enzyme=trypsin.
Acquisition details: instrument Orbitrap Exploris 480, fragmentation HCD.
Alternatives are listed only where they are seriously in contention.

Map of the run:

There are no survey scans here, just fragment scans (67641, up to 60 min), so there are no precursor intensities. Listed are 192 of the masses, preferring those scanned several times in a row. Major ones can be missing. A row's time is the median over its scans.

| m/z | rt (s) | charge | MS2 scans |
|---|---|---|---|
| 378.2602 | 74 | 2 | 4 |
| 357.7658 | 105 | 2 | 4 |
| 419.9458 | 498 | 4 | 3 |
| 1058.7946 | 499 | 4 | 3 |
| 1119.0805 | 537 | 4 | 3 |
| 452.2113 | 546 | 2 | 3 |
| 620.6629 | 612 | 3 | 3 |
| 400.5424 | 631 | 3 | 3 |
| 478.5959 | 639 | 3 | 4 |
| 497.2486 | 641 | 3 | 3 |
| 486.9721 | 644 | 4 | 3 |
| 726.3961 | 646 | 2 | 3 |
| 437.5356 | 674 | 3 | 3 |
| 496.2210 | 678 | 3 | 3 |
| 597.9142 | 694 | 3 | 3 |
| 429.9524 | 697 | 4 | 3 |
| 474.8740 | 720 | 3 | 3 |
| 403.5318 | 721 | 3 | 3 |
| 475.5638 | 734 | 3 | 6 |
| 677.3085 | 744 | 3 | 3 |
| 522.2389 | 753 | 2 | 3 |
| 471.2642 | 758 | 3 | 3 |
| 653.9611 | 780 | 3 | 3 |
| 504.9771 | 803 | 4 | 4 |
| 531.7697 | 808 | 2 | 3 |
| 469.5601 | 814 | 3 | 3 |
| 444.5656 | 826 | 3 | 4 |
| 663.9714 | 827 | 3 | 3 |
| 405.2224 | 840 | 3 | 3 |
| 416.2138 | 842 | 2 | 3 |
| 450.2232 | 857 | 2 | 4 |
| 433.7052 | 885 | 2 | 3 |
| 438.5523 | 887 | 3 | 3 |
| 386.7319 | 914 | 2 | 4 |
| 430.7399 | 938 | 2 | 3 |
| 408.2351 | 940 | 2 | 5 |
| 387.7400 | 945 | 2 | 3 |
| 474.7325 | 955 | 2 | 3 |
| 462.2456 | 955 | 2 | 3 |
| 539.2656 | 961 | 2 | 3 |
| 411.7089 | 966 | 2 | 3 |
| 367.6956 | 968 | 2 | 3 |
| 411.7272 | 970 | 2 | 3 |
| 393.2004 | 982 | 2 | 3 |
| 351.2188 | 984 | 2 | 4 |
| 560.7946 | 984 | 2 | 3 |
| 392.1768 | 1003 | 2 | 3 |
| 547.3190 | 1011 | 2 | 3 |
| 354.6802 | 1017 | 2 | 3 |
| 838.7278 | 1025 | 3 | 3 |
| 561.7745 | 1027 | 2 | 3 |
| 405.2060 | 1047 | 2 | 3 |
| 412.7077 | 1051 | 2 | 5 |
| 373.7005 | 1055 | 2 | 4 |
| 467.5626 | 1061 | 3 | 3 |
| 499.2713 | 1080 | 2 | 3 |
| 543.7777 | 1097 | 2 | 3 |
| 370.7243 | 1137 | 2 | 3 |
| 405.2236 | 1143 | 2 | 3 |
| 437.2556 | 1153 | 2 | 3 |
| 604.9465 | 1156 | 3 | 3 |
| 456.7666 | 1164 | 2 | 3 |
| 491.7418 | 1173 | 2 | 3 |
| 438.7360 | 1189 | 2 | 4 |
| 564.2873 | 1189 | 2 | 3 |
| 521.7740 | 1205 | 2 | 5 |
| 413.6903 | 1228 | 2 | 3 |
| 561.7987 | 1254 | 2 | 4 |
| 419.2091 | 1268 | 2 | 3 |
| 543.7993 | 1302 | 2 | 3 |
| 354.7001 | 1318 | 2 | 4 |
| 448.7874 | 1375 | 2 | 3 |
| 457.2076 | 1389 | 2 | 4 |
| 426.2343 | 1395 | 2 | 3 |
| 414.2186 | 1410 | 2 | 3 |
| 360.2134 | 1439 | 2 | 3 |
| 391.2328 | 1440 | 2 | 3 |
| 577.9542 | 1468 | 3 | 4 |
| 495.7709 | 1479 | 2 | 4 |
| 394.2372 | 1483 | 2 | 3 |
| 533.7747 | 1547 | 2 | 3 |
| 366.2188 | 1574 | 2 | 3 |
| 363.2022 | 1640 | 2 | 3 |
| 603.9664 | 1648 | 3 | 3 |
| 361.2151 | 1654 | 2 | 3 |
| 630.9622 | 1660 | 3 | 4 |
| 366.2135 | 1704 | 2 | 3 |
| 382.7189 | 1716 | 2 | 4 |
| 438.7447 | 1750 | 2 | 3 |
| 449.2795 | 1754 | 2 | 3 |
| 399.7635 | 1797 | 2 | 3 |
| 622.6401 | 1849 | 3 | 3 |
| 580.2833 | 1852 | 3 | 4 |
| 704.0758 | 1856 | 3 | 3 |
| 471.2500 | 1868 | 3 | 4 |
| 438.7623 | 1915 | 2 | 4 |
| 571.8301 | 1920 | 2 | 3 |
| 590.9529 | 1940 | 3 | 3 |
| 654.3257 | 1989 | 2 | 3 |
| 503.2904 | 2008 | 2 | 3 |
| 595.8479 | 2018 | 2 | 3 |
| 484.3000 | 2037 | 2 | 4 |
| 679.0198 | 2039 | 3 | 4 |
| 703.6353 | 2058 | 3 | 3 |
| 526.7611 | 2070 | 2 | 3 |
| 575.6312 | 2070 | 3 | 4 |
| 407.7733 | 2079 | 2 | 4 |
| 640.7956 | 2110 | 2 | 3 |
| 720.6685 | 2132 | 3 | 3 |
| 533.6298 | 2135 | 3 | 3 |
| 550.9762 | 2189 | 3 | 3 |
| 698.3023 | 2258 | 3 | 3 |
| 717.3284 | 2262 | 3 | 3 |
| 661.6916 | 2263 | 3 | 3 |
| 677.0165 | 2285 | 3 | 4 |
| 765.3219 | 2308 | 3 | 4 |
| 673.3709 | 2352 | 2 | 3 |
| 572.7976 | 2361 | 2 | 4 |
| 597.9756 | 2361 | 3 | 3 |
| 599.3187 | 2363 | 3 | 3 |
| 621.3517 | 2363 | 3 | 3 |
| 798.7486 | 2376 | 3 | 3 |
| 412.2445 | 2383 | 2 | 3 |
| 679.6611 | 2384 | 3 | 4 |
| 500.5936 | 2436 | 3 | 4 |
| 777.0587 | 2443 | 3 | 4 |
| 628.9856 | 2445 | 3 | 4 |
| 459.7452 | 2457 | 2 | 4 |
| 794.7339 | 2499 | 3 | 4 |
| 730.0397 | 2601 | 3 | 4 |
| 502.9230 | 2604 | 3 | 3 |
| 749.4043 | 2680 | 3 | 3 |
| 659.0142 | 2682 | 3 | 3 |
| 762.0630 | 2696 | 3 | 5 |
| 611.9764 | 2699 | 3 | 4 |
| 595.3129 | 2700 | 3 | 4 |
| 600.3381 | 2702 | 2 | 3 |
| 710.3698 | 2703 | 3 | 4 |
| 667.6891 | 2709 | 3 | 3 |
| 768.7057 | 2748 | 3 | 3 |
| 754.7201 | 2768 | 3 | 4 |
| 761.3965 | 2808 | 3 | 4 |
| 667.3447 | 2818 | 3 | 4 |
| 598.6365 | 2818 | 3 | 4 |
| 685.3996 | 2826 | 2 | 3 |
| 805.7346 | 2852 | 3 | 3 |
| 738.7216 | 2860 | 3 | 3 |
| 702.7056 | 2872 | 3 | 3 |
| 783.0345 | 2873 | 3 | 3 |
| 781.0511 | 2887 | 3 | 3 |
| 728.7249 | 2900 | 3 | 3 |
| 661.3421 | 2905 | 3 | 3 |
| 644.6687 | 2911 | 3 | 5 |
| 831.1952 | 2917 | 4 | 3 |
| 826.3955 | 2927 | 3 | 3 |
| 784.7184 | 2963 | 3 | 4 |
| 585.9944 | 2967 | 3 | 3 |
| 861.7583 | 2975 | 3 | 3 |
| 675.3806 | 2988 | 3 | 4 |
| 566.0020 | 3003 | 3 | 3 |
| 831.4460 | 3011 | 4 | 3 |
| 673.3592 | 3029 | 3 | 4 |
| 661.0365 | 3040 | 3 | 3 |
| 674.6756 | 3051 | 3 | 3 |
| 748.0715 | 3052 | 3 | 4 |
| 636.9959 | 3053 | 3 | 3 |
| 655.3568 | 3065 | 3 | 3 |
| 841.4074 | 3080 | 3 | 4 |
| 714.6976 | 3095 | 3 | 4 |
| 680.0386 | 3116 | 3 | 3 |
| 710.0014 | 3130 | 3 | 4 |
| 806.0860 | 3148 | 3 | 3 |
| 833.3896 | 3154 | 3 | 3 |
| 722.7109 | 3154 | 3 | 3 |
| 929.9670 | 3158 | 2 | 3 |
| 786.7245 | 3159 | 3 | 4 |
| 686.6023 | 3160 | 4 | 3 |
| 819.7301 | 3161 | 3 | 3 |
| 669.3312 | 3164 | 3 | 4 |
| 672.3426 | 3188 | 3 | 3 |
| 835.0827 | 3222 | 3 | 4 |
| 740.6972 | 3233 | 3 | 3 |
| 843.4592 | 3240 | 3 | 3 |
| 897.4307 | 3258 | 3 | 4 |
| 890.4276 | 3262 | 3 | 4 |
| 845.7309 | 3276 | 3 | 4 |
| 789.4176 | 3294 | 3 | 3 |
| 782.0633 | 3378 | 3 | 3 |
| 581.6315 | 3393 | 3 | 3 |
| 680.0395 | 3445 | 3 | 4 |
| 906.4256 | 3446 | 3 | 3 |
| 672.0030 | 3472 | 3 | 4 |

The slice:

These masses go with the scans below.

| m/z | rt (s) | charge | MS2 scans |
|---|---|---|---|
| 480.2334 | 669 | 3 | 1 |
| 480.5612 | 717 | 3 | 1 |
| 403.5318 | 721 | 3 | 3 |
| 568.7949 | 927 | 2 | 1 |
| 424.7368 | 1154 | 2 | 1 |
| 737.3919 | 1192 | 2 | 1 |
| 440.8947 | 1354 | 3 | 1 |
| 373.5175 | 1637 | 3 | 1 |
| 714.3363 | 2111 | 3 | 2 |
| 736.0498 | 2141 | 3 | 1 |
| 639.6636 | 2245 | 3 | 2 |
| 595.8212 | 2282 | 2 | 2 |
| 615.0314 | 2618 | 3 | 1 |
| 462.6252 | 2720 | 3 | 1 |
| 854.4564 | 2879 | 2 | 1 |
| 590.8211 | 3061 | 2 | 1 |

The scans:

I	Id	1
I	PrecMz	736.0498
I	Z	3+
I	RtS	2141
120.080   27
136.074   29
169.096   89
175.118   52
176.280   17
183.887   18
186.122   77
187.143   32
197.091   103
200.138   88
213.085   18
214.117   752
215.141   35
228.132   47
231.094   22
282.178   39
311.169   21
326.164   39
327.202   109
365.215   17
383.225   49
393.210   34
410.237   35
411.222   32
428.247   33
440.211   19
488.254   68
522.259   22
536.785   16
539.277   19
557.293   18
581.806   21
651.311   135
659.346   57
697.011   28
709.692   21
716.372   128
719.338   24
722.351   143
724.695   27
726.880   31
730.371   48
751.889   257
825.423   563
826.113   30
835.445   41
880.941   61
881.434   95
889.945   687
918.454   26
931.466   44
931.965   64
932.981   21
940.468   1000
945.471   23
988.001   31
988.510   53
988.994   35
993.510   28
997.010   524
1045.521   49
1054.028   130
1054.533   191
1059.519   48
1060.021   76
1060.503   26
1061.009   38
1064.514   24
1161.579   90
Fragment assignments: {"y1 +R": 175.12, "y4 +GQQ": 488.25, "y5 +Y": 651.31, "y5(2+)": 326.16, "y6 +A": 722.35, "y7 +L": 835.45, "y9 +GT": 993.51, "y11 +PA": 1161.58, "y12(2+) +R": 659.35, "y13(2+) +N": 716.37, "y14(2+) +A": 751.89, "y15(2+) +F": 825.42, "y16(2+) +E": 889.95, "y17(2+) +T": 940.47, "y18(2+) +L": 997.01, "y19(2+) +N": 1054.03, "b2 +VN": 214.12, "b3 +L": 327.20, "b4 +T": 428.25, "b5 +E": 557.29, "y16-H2O(2+)": 880.94, "y16-NH3(2+)": 881.43, "y17-H2O(2+)": 931.47, "y17-NH3(2+)": 931.97, "y18-H2O(2+)": 988.00, "y19-NH3(2+)": 1045.52, "b2-NH3": 197.09, "b4-H2O": 410.24, "b4-NH3": 411.22, "b5-H2O": 539.28, "a2": 186.12, "p-NH3(3+)": 730.37, "int. PA": 169.10, "int. NL-CO": 200.14, "int. TE-H2O": 213.09, "int. NL": 228.13, "int. TE": 231.09, "imm. F": 120.08, "imm. Y": 136.07, "y18-H2O(2+) M+1": 988.51, "y19(2+) M+1": 1054.53}
Matches:
* VNLTEFANRPAGTLAYGQQR [0.99]

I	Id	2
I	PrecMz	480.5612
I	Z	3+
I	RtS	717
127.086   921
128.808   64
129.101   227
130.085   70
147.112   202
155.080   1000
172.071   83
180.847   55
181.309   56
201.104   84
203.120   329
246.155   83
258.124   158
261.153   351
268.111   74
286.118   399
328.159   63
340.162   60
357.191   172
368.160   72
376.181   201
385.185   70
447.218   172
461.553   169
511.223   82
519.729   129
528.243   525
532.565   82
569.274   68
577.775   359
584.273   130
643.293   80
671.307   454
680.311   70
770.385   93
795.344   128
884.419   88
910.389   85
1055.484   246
Fragment assignments: {"y1 +K": 147.11, "y2 +N": 261.15, "y3 +N[+0.9840]": 376.18, "y4 +A": 447.22, "y5 +H": 584.27, "y6 +S": 671.31, "y7 +V": 770.39, "y8 +N": 884.42, "y10 +GN": 1055.48, "y10(2+)": 528.24, "y11(2+) +V": 577.78, "y12(2+) +M": 643.29, "y13(3+) +P": 461.55, "b2 +GP": 155.08, "b3 +M": 286.12, "b4 +V": 385.19, "y1-H2O": 129.10, "y1-NH3": 130.09, "y10-NH3(2+)": 519.73, "y11-NH3(2+)": 569.27, "b3-H2O": 268.11, "a2": 127.09, "a3": 258.12, "a4": 357.19, "int. GN": 172.07, "int. NNV": 328.16}
Matches:
* GPMVGNNVSHAN[+0.9840]NK [0.90]
* GPMVGNNVSHANN[+0.9840]K [0.05]

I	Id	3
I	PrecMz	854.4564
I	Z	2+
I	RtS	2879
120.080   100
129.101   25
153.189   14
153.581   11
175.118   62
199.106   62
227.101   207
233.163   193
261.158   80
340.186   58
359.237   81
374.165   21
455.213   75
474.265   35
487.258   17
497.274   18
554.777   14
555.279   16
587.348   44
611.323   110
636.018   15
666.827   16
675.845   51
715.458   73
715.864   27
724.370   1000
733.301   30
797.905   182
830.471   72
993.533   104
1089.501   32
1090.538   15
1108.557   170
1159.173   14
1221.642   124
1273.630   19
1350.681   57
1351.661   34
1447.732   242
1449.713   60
Fragment assignments: {"y1 +R": 175.12, "y3 +AL": 359.24, "y4 +D": 474.27, "y5 +I": 587.35, "y7 +DK": 830.47, "y8 +Y": 993.53, "y8(2+)": 497.27, "y9 +D": 1108.56, "y9(2+)": 554.78, "y10 +I": 1221.64, "y10(2+)": 611.32, "y11 +E": 1350.68, "y11(2+)": 675.85, "y12 +P": 1447.73, "y12(2+)": 724.37, "y13(2+) +F": 797.91, "b2 +IF": 261.16, "b4 +PE": 487.26, "y9-H2O": 1090.54, "y12-NH3(2+)": 715.86, "b11-NH3(2+)": 666.83, "a2": 233.16, "int. PE-CO": 199.11, "int. PE": 227.10, "int. PEI": 340.19, "int. PEID": 455.21, "int. PEIDYD": 733.30, "imm. F": 120.08, "y9(2+) M+1": 555.28}
Matches:
* IFPEIDYDKIDALR [0.90]

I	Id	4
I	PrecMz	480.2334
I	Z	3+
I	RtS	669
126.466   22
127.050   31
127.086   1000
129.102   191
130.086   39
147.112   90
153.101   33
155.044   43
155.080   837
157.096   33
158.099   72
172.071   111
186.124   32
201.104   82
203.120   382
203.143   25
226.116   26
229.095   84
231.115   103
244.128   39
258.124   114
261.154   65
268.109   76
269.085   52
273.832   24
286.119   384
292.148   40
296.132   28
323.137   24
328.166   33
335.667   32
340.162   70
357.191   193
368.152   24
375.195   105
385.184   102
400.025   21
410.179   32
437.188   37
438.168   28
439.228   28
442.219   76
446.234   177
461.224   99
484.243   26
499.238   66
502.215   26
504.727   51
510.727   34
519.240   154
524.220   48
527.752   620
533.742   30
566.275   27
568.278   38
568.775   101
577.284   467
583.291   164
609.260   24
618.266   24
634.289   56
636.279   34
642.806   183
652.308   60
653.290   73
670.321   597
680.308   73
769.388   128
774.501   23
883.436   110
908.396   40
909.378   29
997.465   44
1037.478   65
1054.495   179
Against scan 2, the neutral mass is about 0.98 Da lighter. Shared peaks include scan 2's b2, b3, b4, y1 and y2. Moved by the same mass: scan 2's y3 to 375.20, y4 to 446.23, y5 to 583.29, y6 to 670.32, y7 to 769.39.
Fragment assignments: {"y1 +K": 147.11, "y2 +N": 261.15, "y3 +N": 375.20, "y4 +A": 446.23, "y5 +H": 583.29, "y5(2+)": 292.15, "y6 +S": 670.32, "y6(2+)": 335.67, "y7 +V": 769.39, "y8 +N": 883.44, "y8(2+)": 442.22, "y9 +N": 997.47, "y9(2+)": 499.24, "y10 +G": 1054.50, "y10(2+)": 527.75, "y11(2+) +V": 577.28, "y12(2+) +M": 642.81, "y13(3+) +P": 461.22, "b2 +GP": 155.08, "b3 +M": 286.12, "b4 +V": 385.18, "y1-H2O": 129.10, "y1-NH3": 130.09, "y2-NH3": 244.13, "y6-H2O": 652.31, "y6-NH3": 653.29, "y10-NH3": 1037.48, "y10-NH3(2+)": 519.24, "y11-H2O(2+)": 568.28, "y11-NH3(2+)": 568.78, "y12-NH3(2+)": 634.29, "b3-H2O": 268.11, "a2": 127.09, "a3": 258.12, "a4": 357.19, "int. VG": 157.10, "int. GN": 172.07, "int. MV-CO": 203.12, "int. MV": 231.12, "int. SHA": 296.13, "int. PMV": 328.17, "int. HANN": 437.19}
Matches:
* GPMVGNNVSHANNK [0.99]

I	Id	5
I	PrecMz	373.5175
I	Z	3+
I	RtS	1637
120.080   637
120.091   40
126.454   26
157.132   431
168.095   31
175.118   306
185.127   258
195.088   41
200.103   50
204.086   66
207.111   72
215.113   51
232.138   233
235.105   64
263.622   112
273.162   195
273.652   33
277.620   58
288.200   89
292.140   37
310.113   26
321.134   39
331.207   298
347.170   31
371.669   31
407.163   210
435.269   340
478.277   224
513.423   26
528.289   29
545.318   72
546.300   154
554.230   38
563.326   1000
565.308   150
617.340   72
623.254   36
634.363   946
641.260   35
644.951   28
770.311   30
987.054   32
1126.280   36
Fragment assignments: {"y1 +R": 175.12, "y2 +G": 232.14, "y3 +V": 331.21, "y4 +F": 478.28, "y5 +S": 565.31, "b3 +PGH": 292.14, "b4 +D": 407.16, "b4(2+)": 204.09, "b5 +F": 554.23, "b5(2+)": 277.62, "b6 +S": 641.26, "b6(2+)": 321.13, "y2-NH3": 215.11, "b6-H2O": 623.25, "b7-H2O": 770.31, "int. GHD": 310.11, "imm. F": 120.08}
Matches:
* PGHDFSFVGR [0.99]

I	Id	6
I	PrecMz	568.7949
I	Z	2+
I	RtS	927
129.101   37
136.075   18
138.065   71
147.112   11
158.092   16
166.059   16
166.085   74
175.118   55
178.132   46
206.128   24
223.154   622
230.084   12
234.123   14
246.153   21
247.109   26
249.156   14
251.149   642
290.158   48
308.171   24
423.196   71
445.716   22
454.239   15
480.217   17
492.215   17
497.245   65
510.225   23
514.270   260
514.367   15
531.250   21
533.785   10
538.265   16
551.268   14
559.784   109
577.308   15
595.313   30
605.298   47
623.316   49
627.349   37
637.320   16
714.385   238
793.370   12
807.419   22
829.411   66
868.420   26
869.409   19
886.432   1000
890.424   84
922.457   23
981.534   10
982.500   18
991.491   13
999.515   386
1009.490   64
Fragment assignments: {"y1 +R": 175.12, "y5": 514.27, "y6 +I": 627.35, "y7 +S": 714.39, "y8 +D": 829.41, "y9 +G": 886.43, "y10 +L": 999.52, "b2 +HL": 251.15, "b3 +G": 308.17, "b4 +D": 423.20, "b5 +S": 510.23, "b6 +I": 623.32, "y1-NH3": 158.09, "y5-NH3": 497.25, "y9-H2O": 868.42, "y9-NH3": 869.41, "b3-H2O": 290.16, "b5-H2O": 492.22, "b6-H2O": 605.30, "a2": 223.15, "a6": 595.31, "p-H2O(2+)": 559.78}
Matches:
* HLGDSIPAGNR [0.99]

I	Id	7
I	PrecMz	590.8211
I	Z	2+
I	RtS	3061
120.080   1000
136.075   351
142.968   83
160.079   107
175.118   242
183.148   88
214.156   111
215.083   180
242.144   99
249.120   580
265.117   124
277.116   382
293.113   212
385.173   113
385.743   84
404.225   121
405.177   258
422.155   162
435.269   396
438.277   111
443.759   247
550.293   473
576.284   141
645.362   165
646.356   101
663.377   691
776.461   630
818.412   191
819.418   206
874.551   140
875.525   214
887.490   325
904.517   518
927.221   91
Fragment assignments: {"y1 +R": 175.12, "y3 +IF": 435.27, "y4 +D": 550.29, "y5 +I": 663.38, "y6 +L": 776.46, "y7 +Q": 904.52, "b2 +FE": 277.12, "b3 +Q": 405.18, "y5-H2O": 645.36, "y5-NH3": 646.36, "y7-NH3": 887.49, "y7-H2O(2+)": 443.76, "a2": 249.12, "imm. F": 120.08}
Matches:
* FEQLIDIFR [0.99]

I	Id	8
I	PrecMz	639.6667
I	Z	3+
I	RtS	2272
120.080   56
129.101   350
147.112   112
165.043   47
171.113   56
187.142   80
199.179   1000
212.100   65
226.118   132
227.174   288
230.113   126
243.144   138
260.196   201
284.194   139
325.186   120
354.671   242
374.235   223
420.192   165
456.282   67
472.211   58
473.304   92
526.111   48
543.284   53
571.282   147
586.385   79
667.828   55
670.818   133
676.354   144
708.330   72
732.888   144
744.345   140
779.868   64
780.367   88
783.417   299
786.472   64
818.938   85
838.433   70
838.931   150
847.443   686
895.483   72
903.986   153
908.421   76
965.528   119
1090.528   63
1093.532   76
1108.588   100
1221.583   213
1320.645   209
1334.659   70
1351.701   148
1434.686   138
Fragment assignments: {"y1 +K": 147.11, "y2 +L": 260.20, "y9": 965.53, "b4": 472.21, "b5 +V": 571.28, "b6 +H": 708.33, "b6(2+)": 354.67, "b7(2+) +M": 420.19, "b12(2+)": 670.82, "b13(2+) +F": 744.35, "b14(2+) +A": 779.87, "y1-H2O": 129.10, "y8-NH3": 847.44, "a5": 543.28, "int. AVL": 284.19, "imm. F": 120.08, "b14(2+) M+1": 780.37}
Matches:
* RGD[+14.0157]EVHMLTTGEFAVLK [0.40]
* RGDE[+14.0157]VHMLTTGEFAVLK [0.25]
* R[+14.0157]GDEVHMLTTGEFAVLK [0.20]

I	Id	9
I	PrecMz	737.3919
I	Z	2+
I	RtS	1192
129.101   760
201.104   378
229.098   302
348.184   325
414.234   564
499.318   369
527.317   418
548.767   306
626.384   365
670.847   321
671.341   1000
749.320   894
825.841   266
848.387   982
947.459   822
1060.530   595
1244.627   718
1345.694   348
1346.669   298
Fragment assignments: {"y4": 348.18, "y8": 749.32, "y9 +V": 848.39, "y10 +V": 947.46, "y11 +I": 1060.53, "y14 +GEV": 1345.69, "b4": 414.23, "b5 +I": 527.32, "b6 +V": 626.38, "y1-H2O": 129.10, "a5": 499.32}
Matches:
* KGEVIVVC[+57.0215]GPSGSGK [0.90]

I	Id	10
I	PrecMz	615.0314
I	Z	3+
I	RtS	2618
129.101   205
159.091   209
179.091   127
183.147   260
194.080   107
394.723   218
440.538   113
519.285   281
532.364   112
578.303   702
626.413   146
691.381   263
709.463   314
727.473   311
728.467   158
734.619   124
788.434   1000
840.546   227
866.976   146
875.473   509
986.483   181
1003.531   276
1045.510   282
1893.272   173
Fragment assignments: {"y5": 578.30, "y6 +L": 691.38, "y7 +P": 788.43, "y7(2+)": 394.72, "y8 +S": 875.47, "y9 +Q": 1003.53, "b6": 626.41, "b7 +T": 727.47, "b8 +I": 840.55, "b7-H2O": 709.46}
Matches:
* KIISLATIQSPLGAQFR [0.90]

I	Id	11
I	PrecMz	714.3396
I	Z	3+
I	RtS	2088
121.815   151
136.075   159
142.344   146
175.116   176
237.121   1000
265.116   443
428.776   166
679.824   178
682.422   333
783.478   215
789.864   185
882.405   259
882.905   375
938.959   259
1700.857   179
Fragment assignments: {"y1 +R": 175.12, "y6": 682.42, "y7 +T": 783.48, "y11(2+)": 679.82, "y13(2+) +GY": 789.86, "y15(2+) +GQ": 882.41, "y16(2+) +I": 938.96, "b2 +TY": 265.12, "a2": 237.12, "imm. Y": 136.08, "y15(2+) M+1": 882.91}
Matches:
* TYIGQGYYN[+0.9840]C[+57.0215]HTPSPILR [0.85]

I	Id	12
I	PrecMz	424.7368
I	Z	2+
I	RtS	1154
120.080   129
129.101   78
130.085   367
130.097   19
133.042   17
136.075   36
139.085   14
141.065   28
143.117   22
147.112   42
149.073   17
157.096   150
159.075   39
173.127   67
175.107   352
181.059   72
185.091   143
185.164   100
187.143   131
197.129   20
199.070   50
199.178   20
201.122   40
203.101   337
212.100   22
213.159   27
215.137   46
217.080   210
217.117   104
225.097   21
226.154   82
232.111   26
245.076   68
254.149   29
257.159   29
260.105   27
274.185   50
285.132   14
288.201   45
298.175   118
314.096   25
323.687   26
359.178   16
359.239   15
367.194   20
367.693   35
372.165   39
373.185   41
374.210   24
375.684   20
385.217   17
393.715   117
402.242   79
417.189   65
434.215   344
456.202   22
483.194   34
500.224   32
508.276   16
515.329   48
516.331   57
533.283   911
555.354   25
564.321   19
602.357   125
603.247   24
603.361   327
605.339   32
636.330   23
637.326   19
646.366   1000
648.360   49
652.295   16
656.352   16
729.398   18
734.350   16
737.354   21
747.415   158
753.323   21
Fragment assignments: {"y2 +IR": 288.20, "y3 +N": 402.24, "y4 +M": 533.28, "y5 +L": 646.37, "y5(2+)": 323.69, "y6 +T": 747.42, "y6(2+)": 374.21, "b2 +TT": 203.10, "y3-NH3": 385.22, "y6-H2O": 729.40, "b2-H2O": 185.09, "b3-H2O": 298.18, "a2": 175.11, "int. TL-CO": 187.14, "int. TL-H2O": 197.13, "int. TL": 215.14}
Matches:
* TTLMNIR [0.95]

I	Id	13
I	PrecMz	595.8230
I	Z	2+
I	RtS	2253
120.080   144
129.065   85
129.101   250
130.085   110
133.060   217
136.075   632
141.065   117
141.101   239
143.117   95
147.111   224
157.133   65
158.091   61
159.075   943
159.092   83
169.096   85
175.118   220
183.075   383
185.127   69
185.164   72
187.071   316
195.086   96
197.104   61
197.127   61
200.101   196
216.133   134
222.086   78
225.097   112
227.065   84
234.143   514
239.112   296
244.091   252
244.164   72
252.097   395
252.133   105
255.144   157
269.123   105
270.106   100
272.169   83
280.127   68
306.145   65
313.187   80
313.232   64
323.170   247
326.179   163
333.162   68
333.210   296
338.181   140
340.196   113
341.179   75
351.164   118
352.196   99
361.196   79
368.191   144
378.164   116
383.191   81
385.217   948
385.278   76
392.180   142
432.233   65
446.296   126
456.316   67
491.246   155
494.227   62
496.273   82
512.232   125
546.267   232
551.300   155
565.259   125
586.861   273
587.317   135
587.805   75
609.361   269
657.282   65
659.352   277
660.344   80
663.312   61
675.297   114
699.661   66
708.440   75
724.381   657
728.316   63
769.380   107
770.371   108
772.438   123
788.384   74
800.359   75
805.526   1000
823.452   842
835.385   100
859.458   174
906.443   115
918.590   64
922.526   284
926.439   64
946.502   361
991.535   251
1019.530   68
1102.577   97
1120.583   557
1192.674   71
Fragment assignments: {"y1 +K": 147.11, "y2 +S": 234.14, "y3 +V": 333.21, "y4 +L": 446.30, "y5 +Y": 609.36, "y6 +D": 724.38, "y7 +V": 823.45, "y8 +V": 922.53, "y9 +S[-18.0106]": 991.54, "y9(2+)": 496.27, "b2 +AQ": 200.10, "b3 +S[-18.0106]": 269.12, "b4 +V": 368.19, "y1-H2O": 129.10, "y1-NH3": 130.09, "y2-H2O": 216.13, "y10-NH3": 1102.58, "y10-H2O(2+)": 551.30, "b2-NH3": 183.08, "b3-NH3": 252.10, "b4-NH3": 351.16, "b6-NH3": 565.26, "b7-NH3": 728.32, "a4": 340.20, "p-NH3(2+)": 587.32, "int. VDY": 378.16, "int. S[-18.0106]VVD": 383.19, "int. DYL": 392.18, "int. VDYL": 491.25, "imm. Y": 136.08}
Matches:
* AQS[-18.0106]VVDYLVSK [0.90]

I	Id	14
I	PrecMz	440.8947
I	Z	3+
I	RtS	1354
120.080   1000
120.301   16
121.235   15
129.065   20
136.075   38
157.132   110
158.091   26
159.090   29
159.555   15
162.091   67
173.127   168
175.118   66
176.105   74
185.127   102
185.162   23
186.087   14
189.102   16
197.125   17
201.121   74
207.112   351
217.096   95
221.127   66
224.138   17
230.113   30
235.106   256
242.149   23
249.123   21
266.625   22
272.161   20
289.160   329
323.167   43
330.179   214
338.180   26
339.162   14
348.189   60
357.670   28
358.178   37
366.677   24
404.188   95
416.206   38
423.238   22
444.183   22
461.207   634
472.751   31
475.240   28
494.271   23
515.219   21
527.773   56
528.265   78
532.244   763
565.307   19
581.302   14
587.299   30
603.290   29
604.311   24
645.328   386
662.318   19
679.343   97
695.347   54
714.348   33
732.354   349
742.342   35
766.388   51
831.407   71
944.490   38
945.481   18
Fragment assignments: {"y1 +R": 175.12, "y2 +Y": 338.18, "y3 +H": 475.24, "y4 +Q": 603.29, "y5(2+) +E": 366.68, "y6 +V": 831.41, "y6(2+)": 416.21, "y7 +L": 944.49, "y7(2+)": 472.75, "y9(2+) +TQ": 587.30, "b2 +FT": 249.12, "y1-NH3": 158.09, "y5-H2O(2+)": 357.67, "y8-H2O(2+)": 527.77, "y8-NH3(2+)": 528.27, "a2": 221.13, "imm. F": 120.08, "imm. Y": 136.08}
Matches:
* FTQLVEQHYR [0.99]

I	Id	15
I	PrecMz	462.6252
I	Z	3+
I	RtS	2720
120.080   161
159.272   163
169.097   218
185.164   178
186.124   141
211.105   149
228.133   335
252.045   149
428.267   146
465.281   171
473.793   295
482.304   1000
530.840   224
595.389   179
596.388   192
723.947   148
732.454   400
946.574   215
Fragment assignments: {"y4": 482.30, "y5 +L": 595.39, "y6 +H": 732.45, "y8 +TL": 946.57, "y8(2+)": 473.79, "b2 +LN": 228.13, "y4-NH3": 465.28, "b2-NH3": 211.11}
Matches:
* LNVITLHLPPLR [0.90]

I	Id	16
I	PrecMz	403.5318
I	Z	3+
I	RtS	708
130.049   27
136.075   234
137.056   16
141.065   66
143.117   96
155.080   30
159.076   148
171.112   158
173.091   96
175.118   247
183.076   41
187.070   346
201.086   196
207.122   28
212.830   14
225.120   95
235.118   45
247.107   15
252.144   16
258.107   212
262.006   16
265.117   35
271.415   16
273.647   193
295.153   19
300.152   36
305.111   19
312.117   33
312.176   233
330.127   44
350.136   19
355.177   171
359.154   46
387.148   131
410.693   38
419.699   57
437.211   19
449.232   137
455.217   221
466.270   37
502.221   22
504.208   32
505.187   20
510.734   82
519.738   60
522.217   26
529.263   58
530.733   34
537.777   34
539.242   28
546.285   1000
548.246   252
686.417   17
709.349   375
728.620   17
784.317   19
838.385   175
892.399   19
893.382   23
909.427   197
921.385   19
Fragment assignments: {"y1 +R": 175.12, "y2 +H": 312.18, "y3 +H": 449.23, "y3(2+)": 225.12, "y4 +P": 546.29, "y4(2+)": 273.65, "y5 +Y": 709.35, "y5(2+)": 355.18, "y6 +E": 838.39, "y6(2+)": 419.70, "y7 +A": 909.43, "y7(2+)": 455.22, "y8(2+) +E": 519.74, "y9(2+) +G": 548.25, "b2 +LG": 171.11, "b3 +E": 300.15, "y4-NH3": 529.26, "y6-H2O(2+)": 410.69, "y7-NH3": 892.40, "y8-H2O(2+)": 510.73, "y9-H2O(2+)": 539.24, "a2": 143.12, "int. GE-CO": 159.08, "int. EA-CO": 173.09, "int. EA-H2O": 183.08, "int. GE": 187.07, "int. EA": 201.09, "int. PH-CO": 207.12, "int. PH": 235.12, "int. GEA": 258.11, "int. EAE-H2O": 312.12, "int. EAE": 330.13, "int. GEAE": 387.15, "imm. Y": 136.08}
Matches:
* LGEAEYPHHR [0.99]

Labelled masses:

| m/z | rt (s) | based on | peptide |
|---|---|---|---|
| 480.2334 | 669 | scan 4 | GPMVGNNVSHANNK |
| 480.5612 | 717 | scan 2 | GPMVGNNVSHAN[+0.9840]NK (site uncertain) |
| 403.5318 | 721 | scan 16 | LGEAEYPHHR |
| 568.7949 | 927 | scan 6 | HLGDSIPAGNR |
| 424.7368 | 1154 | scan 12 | TTLMNIR |
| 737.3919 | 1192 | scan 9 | KGEVIVVC[+57.0215]GPSGSGK |
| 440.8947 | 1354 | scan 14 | FTQLVEQHYR |
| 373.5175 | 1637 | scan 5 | PGHDFSFVGR |
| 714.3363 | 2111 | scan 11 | TYIGQGYYN[+0.9840]C[+57.0215]HTPSPILR |
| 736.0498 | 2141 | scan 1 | VNLTEFANRPAGTLAYGQQR |
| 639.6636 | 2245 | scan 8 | RGD[+14.0157]EVHMLTTGEFAVLK (site uncertain) |
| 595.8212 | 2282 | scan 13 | AQS[-18.0106]VVDYLVSK |
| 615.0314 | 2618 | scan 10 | KIISLATIQSPLGAQFR |
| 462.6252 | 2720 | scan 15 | LNVITLHLPPLR |
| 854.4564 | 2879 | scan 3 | IFPEIDYDKIDALR |
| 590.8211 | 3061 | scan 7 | FEQLIDIFR |